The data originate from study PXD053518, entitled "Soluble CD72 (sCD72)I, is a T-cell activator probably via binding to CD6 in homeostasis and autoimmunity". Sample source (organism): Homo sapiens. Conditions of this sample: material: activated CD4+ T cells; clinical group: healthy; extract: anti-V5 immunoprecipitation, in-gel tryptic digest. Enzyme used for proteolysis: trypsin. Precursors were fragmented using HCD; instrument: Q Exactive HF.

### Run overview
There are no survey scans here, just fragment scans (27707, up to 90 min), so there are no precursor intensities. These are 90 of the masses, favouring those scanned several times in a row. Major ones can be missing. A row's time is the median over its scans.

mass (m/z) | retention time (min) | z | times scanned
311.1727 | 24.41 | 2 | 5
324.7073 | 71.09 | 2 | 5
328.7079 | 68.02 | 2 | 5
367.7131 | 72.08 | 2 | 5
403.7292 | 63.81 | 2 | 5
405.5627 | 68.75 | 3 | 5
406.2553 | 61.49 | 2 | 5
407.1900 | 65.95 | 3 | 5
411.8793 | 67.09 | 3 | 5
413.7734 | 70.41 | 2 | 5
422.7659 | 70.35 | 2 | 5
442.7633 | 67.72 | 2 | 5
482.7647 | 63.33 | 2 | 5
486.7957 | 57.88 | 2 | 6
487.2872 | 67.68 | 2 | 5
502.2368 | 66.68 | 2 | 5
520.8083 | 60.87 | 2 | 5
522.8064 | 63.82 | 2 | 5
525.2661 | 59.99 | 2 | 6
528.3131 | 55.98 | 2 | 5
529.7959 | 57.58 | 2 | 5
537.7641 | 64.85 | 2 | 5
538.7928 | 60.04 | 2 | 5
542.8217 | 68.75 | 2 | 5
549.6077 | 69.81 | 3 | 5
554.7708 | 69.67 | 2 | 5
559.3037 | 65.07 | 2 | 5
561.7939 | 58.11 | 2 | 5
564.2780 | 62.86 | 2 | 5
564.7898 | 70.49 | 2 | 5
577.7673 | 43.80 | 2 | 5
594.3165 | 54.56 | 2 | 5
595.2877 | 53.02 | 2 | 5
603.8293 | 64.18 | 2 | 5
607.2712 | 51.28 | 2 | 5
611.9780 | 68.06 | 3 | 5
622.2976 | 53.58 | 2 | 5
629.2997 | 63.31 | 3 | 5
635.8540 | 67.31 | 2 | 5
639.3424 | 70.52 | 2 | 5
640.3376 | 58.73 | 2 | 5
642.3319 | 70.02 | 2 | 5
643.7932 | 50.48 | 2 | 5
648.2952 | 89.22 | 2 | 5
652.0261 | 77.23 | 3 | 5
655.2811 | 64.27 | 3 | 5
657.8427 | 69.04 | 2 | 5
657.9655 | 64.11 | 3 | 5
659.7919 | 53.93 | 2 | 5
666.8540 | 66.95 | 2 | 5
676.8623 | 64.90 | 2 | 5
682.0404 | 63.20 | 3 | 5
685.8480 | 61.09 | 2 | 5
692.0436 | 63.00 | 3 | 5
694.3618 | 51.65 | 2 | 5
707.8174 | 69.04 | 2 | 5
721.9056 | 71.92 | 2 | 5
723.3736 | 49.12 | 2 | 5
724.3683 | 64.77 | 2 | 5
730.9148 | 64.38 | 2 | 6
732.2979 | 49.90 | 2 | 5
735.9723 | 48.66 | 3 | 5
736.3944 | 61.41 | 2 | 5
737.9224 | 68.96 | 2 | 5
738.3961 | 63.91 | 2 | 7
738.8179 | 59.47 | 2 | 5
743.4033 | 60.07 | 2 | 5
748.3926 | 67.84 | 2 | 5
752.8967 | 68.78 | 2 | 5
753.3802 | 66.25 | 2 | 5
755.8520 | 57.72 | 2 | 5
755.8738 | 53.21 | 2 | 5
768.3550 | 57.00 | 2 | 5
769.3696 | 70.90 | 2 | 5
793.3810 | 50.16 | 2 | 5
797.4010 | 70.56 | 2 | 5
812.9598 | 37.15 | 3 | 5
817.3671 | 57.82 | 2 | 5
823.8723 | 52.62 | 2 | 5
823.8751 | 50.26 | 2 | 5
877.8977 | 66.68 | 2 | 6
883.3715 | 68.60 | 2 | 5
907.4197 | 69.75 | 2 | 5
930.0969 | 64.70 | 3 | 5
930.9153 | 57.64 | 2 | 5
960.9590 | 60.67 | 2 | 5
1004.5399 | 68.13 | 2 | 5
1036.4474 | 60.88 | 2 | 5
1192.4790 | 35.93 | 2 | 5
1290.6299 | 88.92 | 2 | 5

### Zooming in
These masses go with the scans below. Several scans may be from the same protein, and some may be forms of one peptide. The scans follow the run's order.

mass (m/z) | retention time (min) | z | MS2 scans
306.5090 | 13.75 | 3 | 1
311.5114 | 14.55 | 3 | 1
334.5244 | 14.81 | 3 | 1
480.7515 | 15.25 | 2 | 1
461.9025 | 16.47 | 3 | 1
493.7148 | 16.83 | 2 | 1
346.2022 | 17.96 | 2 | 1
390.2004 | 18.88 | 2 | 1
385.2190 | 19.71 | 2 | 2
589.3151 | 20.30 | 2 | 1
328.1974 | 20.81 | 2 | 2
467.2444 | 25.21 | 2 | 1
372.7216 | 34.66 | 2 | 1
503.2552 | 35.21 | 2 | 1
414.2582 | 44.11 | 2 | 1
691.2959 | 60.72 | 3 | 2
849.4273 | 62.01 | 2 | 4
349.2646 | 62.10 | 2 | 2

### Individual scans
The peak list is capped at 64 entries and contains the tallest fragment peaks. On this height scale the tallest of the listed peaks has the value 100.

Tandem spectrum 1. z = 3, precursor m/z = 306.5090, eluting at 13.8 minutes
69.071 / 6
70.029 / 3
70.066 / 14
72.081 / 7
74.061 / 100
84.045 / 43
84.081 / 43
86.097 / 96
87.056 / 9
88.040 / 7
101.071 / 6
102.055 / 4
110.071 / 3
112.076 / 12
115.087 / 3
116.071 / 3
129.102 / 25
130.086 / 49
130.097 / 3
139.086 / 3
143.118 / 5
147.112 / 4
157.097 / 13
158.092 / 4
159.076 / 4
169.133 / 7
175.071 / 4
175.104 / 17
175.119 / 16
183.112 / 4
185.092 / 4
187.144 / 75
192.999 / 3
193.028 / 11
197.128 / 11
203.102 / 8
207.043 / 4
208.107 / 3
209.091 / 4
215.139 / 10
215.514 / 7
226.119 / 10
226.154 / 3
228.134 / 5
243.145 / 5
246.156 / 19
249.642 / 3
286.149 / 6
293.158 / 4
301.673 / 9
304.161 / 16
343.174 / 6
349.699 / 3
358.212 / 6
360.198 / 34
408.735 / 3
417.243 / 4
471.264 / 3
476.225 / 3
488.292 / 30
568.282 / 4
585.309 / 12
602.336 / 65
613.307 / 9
Top candidate: TTINKNAR
Estimated probability: 99%
Fragment matches: a1 (74.061), Imm-K-NH3 (84.081), Imm-L/I (86.097), Imm-N (87.056), y1-NH3 (158.092), y1 (175.119), b2-H2O (185.092), internal-TI-CO (187.144), internal-TI-H2O (197.128), b2 (203.102), internal-TI (215.139), internal-IN (228.134), internal-NK (243.145), y2 (246.156), y5-NH3++ (293.158), y5++ (301.673), y3-NH3 (343.174), y6-NH3++ (349.699), y6++ (358.212), y3 (360.198), y7++ (408.735), y4-NH3 (471.264), y4 (488.292), y5-NH3 (585.309), y5 (602.336)

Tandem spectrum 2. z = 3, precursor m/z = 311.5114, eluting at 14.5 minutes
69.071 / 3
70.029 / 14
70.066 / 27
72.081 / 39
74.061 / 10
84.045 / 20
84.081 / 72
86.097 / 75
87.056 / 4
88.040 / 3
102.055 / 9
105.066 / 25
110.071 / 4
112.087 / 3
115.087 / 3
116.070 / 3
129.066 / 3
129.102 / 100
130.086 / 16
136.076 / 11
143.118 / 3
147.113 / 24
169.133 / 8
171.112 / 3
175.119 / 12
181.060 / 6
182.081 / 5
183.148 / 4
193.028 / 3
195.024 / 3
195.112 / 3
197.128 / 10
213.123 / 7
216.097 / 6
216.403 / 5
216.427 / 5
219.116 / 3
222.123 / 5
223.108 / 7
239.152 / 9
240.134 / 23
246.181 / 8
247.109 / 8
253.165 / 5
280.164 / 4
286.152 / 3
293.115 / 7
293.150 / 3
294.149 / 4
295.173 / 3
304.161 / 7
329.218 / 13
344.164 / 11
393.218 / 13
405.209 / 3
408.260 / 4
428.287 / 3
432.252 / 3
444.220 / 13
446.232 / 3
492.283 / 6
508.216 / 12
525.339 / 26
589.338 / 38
Top candidate: SQKPVM[Oxidation]VK
Estimated probability: 99%
Fragment matches: Imm-P (70.066), Imm-V (72.081), y1++ (74.061), Imm-Q-NH3 (84.045), Imm-K-NH3 (84.081), y1-H2O (129.102), y1-NH3 (130.086), y1 (147.113), b2 (216.097), y2 (246.181), y5++ (295.173), y3-CH4SO (329.218), internal-PVM[Oxidation] (344.164), y3 (393.218), y4-CH4SO (428.287), y4 (492.283), y5-CH4SO (525.339), y5 (589.338)

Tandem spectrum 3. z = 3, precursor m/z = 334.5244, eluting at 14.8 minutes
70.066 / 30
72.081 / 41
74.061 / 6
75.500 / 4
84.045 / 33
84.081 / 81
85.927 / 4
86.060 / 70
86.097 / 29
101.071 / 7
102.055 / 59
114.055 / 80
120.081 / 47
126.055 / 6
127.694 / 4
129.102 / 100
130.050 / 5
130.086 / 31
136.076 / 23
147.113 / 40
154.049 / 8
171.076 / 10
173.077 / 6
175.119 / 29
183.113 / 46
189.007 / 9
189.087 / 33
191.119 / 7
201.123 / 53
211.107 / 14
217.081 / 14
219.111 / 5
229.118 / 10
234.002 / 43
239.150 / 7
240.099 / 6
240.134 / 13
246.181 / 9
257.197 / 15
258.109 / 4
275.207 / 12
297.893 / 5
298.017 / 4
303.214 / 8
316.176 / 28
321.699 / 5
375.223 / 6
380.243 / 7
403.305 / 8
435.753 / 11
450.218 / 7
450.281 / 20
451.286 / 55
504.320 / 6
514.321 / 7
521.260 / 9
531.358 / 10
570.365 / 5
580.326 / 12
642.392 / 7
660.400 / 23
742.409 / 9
Top candidate: [Acetyl]-AEVEQKKK
Estimated probability: 99%
Fragment matches: Imm-V (72.081), y1++ (74.061), Imm-E-H2O (84.045), Imm-K-NH3 (84.081), a1 (86.060), Imm-Q (101.071), Imm-E (102.055), b1 (114.055), y1-H2O (129.102), y1-NH3 (130.086), y1 (147.113), y2-H2O (257.197), y2 (275.207), y5-H2O++ (321.699), y6++ (380.243), y3 (403.305), y7-H2O++ (435.753), y4 (531.358), y5-H2O (642.392), y5 (660.400)

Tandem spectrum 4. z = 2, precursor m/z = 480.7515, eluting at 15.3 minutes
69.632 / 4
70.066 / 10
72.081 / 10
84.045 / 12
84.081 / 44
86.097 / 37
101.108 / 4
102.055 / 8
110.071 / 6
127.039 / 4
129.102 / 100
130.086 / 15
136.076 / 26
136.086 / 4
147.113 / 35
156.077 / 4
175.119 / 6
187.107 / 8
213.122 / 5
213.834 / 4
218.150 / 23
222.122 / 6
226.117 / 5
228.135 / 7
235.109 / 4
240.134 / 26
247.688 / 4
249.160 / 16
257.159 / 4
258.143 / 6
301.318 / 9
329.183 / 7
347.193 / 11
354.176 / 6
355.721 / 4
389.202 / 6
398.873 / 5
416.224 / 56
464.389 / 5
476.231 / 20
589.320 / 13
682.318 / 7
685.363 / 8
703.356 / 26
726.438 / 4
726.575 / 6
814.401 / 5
Top candidate: EKNLEEAK
Estimated probability: 99%
Fragment matches: Imm-E-H2O (84.045), Imm-K-NH3 (84.081), Imm-L/I (86.097), Imm-K (101.108), a1 (102.055), y1-H2O (129.102), y1-NH3 (130.086), y1 (147.113), y2 (218.150), internal-NL (228.135), b2-H2O (240.134), b2 (258.143), y3-H2O (329.183), y3 (347.193), b3-H2O (354.176), y7++ (416.224), y4 (476.231), y5 (589.320), y6-H2O (685.363), y6 (703.356), b7 (814.401)

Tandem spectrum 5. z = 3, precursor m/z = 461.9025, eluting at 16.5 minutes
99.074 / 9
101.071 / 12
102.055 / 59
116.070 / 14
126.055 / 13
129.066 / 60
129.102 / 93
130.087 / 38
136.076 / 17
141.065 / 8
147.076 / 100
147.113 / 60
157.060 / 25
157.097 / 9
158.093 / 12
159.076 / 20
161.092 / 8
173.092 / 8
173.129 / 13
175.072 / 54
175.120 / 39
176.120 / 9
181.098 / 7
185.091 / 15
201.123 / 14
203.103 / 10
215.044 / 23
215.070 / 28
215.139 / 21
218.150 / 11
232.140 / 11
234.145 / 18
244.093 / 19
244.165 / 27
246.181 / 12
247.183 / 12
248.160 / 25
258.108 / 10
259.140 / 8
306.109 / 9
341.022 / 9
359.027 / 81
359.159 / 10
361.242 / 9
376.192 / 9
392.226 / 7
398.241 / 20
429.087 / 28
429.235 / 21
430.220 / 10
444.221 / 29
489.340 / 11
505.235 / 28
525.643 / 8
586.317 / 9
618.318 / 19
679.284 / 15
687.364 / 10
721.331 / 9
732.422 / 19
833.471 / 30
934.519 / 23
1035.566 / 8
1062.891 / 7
Top candidate: SSSSTTTNEKITK
Estimated probability: 99%
Fragment matches: Imm-E (102.055), y2-NH3++ (116.070), y1-H2O (129.102), y1-NH3 (130.087), a2 (147.076), y1 (147.113), b2-H2O (157.060), b2 (175.072), b3-H2O (244.093), y2 (248.160), y3 (361.242), y4 (489.340), y6 (732.422), y7 (833.471), y8 (934.519), y9 (1035.566)

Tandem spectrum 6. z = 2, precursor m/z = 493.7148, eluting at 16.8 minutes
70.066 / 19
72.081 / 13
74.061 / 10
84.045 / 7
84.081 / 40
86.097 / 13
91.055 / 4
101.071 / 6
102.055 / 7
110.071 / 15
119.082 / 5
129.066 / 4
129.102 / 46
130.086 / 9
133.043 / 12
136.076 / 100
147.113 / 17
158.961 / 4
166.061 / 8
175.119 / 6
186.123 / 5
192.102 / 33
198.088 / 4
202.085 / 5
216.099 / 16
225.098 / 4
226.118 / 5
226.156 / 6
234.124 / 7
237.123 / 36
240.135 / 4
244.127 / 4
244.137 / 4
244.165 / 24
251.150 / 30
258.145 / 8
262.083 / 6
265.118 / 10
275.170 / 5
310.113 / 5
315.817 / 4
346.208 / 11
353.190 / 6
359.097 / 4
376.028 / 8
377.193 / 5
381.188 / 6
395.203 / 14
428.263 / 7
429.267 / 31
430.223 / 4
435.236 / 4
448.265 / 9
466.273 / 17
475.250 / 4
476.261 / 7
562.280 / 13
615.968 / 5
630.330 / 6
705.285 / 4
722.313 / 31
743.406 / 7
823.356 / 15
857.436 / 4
Top candidate: YTC[Carbamidomethyl]SEAQK
Estimated probability: 99%
Fragment matches: Imm-T (74.061), Imm-E-H2O (84.045), Imm-K-NH3 (84.081), Imm-Q (101.071), Imm-E (102.055), y1-H2O (129.102), y1-NH3 (130.086), Imm-C(cam) (133.043), Imm-Y (136.076), y1 (147.113), a2 (237.123), y2-NH3 (258.145), b2 (265.118), y2 (275.170), y3 (346.208), y4 (475.250), y5 (562.280), y6-NH3 (705.285), y6 (722.313), y7 (823.356)

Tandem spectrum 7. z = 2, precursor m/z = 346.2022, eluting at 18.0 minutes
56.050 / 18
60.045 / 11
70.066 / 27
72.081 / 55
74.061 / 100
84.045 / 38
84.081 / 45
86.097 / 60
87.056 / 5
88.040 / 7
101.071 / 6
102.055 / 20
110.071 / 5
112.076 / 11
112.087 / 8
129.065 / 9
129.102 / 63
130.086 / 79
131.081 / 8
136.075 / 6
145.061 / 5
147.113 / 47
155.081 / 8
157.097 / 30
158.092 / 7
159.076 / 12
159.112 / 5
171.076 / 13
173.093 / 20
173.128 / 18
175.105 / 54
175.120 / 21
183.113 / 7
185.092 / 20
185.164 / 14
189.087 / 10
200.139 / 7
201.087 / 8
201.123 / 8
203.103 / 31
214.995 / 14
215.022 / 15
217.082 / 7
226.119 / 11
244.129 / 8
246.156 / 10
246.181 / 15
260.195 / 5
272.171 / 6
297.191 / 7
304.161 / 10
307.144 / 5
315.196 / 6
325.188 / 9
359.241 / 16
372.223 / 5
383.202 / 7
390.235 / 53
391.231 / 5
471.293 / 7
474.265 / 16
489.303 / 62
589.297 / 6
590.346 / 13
Top candidate: TTVGSVK
Estimated probability: 99%
Fragment matches: Imm-S (60.045), Imm-V (72.081), a1 (74.061), Imm-K-NH3 (84.081), y1-H2O (129.102), y1-NH3 (130.086), internal-GS (145.061), y1 (147.113), internal-VG (157.097), internal-TV-CO (173.128), a2 (175.105), internal-TV-H2O (183.113), b2-H2O (185.092), internal-TV (201.123), b2 (203.103), internal-VGS-H2O (226.119), internal-VGS (244.129), y2 (246.181), y4-H2O (372.223), y4 (390.235), y5-H2O (471.293), y5 (489.303), y6 (590.346)

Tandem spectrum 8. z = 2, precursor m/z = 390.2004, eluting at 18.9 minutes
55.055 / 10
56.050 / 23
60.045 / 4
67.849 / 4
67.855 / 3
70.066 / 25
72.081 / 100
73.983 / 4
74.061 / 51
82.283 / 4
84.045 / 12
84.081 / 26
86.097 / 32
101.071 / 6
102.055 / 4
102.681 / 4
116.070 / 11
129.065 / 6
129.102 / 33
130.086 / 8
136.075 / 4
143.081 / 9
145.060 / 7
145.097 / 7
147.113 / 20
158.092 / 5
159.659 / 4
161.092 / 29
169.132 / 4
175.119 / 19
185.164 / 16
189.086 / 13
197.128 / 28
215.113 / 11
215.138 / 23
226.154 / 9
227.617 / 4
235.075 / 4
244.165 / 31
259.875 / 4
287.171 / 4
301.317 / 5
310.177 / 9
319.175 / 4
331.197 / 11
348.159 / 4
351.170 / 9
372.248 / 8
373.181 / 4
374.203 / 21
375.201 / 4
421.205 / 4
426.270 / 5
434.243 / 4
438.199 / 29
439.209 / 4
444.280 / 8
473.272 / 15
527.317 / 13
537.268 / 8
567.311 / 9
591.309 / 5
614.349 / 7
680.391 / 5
Top candidate: TSM[Oxidation]LSPK
Estimated probability: 99%
Fragment matches: Imm-S (60.045), Imm-P (70.066), a1 (74.061), Imm-K-NH3 (84.081), Imm-L/I (86.097), y1-H2O (129.102), y1-NH3 (130.086), y1 (147.113), a2 (161.092), b2 (189.086), y2-H2O (226.154), y2 (244.165), y3 (331.197), internal-SM[Oxidation]L (348.159), y4-H2O (426.270), y4 (444.280), y5-CH4SO (527.317), y5 (591.309), y6-CH4SO (614.349)

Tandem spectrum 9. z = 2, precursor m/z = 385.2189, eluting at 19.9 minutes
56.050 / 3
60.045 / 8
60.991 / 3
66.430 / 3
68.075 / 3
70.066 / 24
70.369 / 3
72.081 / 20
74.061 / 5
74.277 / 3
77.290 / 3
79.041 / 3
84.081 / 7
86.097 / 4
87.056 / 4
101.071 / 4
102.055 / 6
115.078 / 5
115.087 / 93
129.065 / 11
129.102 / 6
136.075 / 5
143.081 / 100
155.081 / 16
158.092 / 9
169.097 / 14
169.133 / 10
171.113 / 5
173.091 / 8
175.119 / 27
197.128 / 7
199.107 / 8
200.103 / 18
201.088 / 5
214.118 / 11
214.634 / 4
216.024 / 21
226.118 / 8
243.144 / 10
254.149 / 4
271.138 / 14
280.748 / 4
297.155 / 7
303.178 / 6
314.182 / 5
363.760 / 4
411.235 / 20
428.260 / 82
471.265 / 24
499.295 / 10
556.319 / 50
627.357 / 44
Top candidate: AAAGAPGVR
Estimated probability: 99%
Fragment matches: Imm-P (70.066), Imm-V (72.081), internal-AG-CO (101.071), a2 (115.087), internal-AG (129.065), b2 (143.081), internal-PG (155.081), y1-NH3 (158.092), internal-AP (169.097), y1 (175.119), internal-AAG (200.103), b3 (214.118), y4++ (214.634), internal-GAP (226.118), a4 (243.144), internal-PGV (254.149), b4 (271.138), internal-AGAP (297.155), y7++ (314.182), y4-NH3 (411.235), y4 (428.260), y5 (499.295), y6 (556.319), y7 (627.357)

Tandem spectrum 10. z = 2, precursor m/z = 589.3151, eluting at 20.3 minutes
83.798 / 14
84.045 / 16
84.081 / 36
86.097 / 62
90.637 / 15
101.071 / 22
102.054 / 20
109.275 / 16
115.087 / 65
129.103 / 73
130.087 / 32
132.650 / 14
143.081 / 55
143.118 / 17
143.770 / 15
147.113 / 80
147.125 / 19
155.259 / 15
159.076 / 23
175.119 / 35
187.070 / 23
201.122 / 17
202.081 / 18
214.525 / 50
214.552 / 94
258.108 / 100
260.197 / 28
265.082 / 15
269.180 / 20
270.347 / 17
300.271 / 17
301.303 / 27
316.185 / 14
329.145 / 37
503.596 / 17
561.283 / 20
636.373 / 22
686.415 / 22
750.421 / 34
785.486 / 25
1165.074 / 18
Top candidate: AADAVNKM[Oxidation]TIK
Estimated probability: 99%
Fragment matches: Imm-K-NH3 (84.081), Imm-L/I (86.097), a2 (115.087), y1-H2O (129.103), y1-NH3 (130.087), b2 (143.081), y1 (147.113), internal-AD-CO (159.076), internal-AD (187.070), b3 (258.108), y2 (260.197), b4 (329.145), y5 (636.373), y6-CH4SO (686.415), y6 (750.421), y7-CH4SO (785.486)

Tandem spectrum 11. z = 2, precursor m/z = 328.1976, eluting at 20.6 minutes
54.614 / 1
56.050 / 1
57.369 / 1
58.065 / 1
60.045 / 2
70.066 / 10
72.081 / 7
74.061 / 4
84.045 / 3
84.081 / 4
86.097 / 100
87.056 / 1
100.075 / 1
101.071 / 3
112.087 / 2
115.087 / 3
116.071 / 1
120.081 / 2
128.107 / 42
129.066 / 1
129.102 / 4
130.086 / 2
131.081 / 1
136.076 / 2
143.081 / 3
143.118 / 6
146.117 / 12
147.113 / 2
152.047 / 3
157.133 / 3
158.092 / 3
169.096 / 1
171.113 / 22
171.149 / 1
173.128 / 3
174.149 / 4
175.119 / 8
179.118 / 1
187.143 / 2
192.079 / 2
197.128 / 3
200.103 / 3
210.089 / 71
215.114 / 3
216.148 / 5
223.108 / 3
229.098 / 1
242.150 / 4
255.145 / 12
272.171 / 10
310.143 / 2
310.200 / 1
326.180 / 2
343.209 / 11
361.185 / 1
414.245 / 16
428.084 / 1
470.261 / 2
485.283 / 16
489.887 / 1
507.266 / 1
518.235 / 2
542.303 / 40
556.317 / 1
Top candidate: LGAAAPR
Estimated probability: 99%
Fragment matches: Imm-P (70.066), Imm-L/I (86.097), internal-GA-CO (101.071), Imm-R-NH3 (112.087), internal-AA-CO (115.087), internal-GA (129.066), internal-AA (143.081), a2 (143.118), y1-NH3 (158.092), internal-AP (169.096), b2 (171.113), y1 (175.119), internal-GAA (200.103), b3 (242.150), y2-NH3 (255.145), y2 (272.171), y3-NH3 (326.180), y3 (343.209), y4 (414.245), y5 (485.283), y6 (542.303)

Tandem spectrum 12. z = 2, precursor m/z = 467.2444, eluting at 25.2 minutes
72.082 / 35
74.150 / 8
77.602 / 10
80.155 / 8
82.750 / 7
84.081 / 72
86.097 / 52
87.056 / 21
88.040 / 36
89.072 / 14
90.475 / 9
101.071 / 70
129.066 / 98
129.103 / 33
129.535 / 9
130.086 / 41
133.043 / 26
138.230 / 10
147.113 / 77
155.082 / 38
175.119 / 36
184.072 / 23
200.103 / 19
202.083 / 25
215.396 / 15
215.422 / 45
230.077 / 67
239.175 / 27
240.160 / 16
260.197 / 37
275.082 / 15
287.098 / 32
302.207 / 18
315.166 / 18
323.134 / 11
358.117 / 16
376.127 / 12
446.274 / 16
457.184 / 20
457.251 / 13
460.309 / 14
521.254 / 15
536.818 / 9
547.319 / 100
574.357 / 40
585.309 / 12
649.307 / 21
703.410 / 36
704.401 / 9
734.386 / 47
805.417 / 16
Top candidate: AGAC[Carbamidomethyl]NTVIK
Estimated probability: 99%
Fragment matches: Imm-V (72.082), Imm-K-NH3 (84.081), Imm-L/I (86.097), Imm-N (87.056), a2 (101.071), b2 (129.066), y1-H2O (129.103), y1-NH3 (130.086), Imm-C(cam) (133.043), y1 (147.113), b3 (200.103), y2 (260.197), internal-NTV (315.166), internal-C[Carbamidomethyl]NT-H2O (358.117), internal-C[Carbamidomethyl]NT (376.127), y4 (460.309), y5 (574.357), y6 (734.386), y7 (805.417)

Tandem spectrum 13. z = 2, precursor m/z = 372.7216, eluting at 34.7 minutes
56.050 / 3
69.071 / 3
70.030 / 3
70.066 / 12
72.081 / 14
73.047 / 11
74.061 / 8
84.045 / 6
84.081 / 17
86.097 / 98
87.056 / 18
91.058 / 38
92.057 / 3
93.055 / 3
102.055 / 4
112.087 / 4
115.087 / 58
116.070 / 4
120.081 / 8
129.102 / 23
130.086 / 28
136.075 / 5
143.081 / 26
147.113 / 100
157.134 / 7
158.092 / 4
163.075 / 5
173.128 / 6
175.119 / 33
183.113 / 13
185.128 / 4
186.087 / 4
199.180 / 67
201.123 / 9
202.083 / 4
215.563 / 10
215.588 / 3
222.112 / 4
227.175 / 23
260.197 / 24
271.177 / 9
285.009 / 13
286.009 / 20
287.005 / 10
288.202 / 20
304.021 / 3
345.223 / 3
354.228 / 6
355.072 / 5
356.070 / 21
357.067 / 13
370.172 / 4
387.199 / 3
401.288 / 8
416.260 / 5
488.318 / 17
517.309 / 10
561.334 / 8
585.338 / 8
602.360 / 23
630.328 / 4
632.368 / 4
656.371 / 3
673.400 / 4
Top candidate: AANSLLR
Estimated probability: 99%
Fragment matches: Imm-L/I (86.097), Imm-N (87.056), Imm-R-NH3 (112.087), a2 (115.087), b2 (143.081), y1-NH3 (158.092), y1 (175.119), y2-NH3 (271.177), y2 (288.202), y3 (401.288), y4 (488.318), y5-NH3 (585.338), y5 (602.360), y6-NH3 (656.371), y6 (673.400)

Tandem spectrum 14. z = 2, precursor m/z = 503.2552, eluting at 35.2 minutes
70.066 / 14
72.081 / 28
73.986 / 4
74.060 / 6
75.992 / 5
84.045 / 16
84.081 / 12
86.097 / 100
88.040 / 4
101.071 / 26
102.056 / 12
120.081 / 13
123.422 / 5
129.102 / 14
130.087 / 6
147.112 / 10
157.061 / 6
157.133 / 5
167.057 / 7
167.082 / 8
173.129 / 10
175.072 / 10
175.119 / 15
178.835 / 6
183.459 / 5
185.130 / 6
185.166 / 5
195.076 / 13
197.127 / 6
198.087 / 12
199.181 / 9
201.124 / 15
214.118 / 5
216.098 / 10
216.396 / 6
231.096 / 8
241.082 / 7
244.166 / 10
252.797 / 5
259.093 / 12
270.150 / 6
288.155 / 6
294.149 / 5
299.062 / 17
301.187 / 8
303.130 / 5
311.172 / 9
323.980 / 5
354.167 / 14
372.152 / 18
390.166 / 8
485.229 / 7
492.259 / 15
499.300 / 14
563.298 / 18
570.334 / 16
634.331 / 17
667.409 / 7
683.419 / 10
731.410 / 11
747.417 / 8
Top candidate: EELAAAM[Oxidation]VR
Estimated probability: 99%
Fragment matches: Imm-V (72.081), Imm-E-H2O (84.045), Imm-L/I (86.097), a1 (102.056), y1 (175.119), internal-AAA (214.118), a2 (231.096), b2-H2O (241.082), b2 (259.093), b3-H2O (354.167), y4 (492.259), y5-CH4SO (499.300), y5 (563.298), y6-CH4SO (570.334), y6 (634.331), y7-CH4SO (683.419), y7 (747.417)

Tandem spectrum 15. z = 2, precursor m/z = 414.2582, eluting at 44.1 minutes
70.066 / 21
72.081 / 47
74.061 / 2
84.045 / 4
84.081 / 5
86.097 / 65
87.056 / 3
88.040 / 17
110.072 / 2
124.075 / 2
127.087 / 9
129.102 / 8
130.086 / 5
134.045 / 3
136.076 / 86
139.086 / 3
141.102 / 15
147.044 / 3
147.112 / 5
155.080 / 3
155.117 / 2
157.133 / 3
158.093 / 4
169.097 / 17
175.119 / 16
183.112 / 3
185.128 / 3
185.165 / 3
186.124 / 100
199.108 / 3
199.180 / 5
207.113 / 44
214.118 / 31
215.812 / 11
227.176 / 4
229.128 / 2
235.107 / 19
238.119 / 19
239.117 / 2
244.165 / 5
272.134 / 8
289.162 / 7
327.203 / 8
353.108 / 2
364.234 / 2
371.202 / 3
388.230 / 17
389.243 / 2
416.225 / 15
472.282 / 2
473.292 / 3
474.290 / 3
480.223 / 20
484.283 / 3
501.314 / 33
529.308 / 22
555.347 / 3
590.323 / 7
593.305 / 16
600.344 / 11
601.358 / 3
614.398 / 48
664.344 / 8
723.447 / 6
Top candidate: NVLLVNR
Estimated probability: 99%
Fragment matches: Imm-V (72.081), Imm-L/I (86.097), a1 (87.056), y1-NH3 (158.093), y1 (175.119), a2 (186.124), internal-LL-CO (199.180), b2 (214.118), internal-LL (227.176), y2-NH3 (272.134), y2 (289.162), b3 (327.203), y3-NH3 (371.202), y3 (388.230), y4-NH3 (484.283), y4 (501.314), y5 (614.398)

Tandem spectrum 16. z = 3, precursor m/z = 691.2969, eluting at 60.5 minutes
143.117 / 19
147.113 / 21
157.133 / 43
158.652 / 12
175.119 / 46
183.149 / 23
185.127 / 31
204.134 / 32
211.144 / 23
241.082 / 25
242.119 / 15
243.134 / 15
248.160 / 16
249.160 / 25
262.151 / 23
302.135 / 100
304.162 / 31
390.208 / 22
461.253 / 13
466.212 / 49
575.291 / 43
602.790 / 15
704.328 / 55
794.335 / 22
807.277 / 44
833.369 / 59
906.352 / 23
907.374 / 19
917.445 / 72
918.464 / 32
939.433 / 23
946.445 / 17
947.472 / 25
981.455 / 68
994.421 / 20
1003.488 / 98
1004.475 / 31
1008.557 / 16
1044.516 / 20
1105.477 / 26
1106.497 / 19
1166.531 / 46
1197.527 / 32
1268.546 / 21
Top candidate: M[Oxidation]ATDEENVYGLEENAQSR
Estimated probability: 99%
Fragment matches: y1 (175.119), y2 (262.151), y3 (390.208), y4 (461.253), y5 (575.291), y6 (704.328), b7 (807.277), y7 (833.369), b8 (906.352), y8 (946.445), y9 (1003.488), y10 (1166.531)

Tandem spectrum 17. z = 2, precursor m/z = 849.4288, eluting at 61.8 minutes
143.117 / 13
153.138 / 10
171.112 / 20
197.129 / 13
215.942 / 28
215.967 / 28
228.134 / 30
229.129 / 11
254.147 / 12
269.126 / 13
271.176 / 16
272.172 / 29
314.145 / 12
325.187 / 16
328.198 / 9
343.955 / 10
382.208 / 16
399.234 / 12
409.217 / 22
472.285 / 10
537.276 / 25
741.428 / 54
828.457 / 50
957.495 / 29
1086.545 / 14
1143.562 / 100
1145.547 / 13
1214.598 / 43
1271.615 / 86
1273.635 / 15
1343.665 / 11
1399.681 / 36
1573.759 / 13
Top candidate: GLGAGAGAGEESPATSLPR
Estimated probability: 99%
Fragment matches: a2 (143.117), b2 (171.112), b3 (228.134), y2 (272.172), b6-H2O (409.217), y4 (472.285), b8-H2O (537.276), y7 (741.428), y8 (828.457), y9 (957.495), y10 (1086.545), y11 (1143.562), y12 (1214.598), y13 (1271.615), y15 (1399.681)

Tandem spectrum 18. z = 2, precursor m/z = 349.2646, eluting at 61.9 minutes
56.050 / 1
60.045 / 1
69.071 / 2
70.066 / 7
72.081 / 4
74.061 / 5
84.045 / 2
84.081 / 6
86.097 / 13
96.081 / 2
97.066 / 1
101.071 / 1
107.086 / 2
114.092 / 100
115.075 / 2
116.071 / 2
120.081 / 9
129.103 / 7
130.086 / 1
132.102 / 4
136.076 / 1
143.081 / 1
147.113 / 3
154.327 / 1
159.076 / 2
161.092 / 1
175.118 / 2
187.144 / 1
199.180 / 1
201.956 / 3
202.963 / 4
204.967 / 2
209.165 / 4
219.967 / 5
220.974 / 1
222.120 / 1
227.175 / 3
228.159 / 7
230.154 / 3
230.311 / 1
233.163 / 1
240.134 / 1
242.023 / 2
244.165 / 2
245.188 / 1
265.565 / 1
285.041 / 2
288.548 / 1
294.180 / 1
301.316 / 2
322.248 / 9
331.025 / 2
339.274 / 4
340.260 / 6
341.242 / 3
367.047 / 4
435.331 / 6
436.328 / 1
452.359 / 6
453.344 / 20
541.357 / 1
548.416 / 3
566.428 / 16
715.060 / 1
Top candidate: unknown

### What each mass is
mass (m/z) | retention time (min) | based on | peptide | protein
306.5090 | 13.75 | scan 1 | TTINKNAR | RPL28
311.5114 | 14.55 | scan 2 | SQKPVM[Oxidation]VK | RPL28
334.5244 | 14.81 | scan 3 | [Acetyl]-AEVEQKKK | RPS15
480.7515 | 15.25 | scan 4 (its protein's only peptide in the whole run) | EKNLEEAK | NARS1 (rests on one peptide)
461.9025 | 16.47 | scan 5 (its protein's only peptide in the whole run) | SSSSTTTNEKITK | ARID1A (rests on one peptide)
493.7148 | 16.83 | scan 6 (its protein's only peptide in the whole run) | YTC[Carbamidomethyl]SEAQK | TDP1 (rests on one peptide)
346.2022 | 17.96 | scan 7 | TTVGSVK | AP1M1
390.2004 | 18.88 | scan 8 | TSM[Oxidation]LSPK | VPS35
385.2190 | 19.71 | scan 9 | AAAGAPGVR | RASAL3
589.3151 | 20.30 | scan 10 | AADAVNKM[Oxidation]TIK | SNX2
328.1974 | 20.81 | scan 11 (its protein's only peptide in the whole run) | LGAAAPR | OAS3 (rests on one peptide)
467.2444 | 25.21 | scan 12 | AGAC[Carbamidomethyl]NTVIK | ATP2A3
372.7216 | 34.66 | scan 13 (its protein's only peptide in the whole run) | AANSLLR | GNL1 (rests on one peptide)
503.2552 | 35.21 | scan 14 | EELAAAM[Oxidation]VR | RASAL3
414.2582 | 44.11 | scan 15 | NVLLVNR | ZAP70
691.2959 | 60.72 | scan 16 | M[Oxidation]ATDEENVYGLEENAQSR | GIMAP1
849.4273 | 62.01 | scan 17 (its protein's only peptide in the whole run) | GLGAGAGAGEESPATSLPR | PGRMC2 (rests on one peptide)
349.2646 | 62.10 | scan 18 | unknown | -

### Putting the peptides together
- Scans 1 and 2: 2 peptides of Large ribosomal subunit protein eL28 (RPL28, P46779). These scans cover residues 80-87 and 120-127 of its 137 residues.
- Scans 9 and 14: 2 peptides of RAS protein activator like-3 (RASAL3, Q86YV0). These scans cover residues 319-327 and 460-468 of its 1011 residues.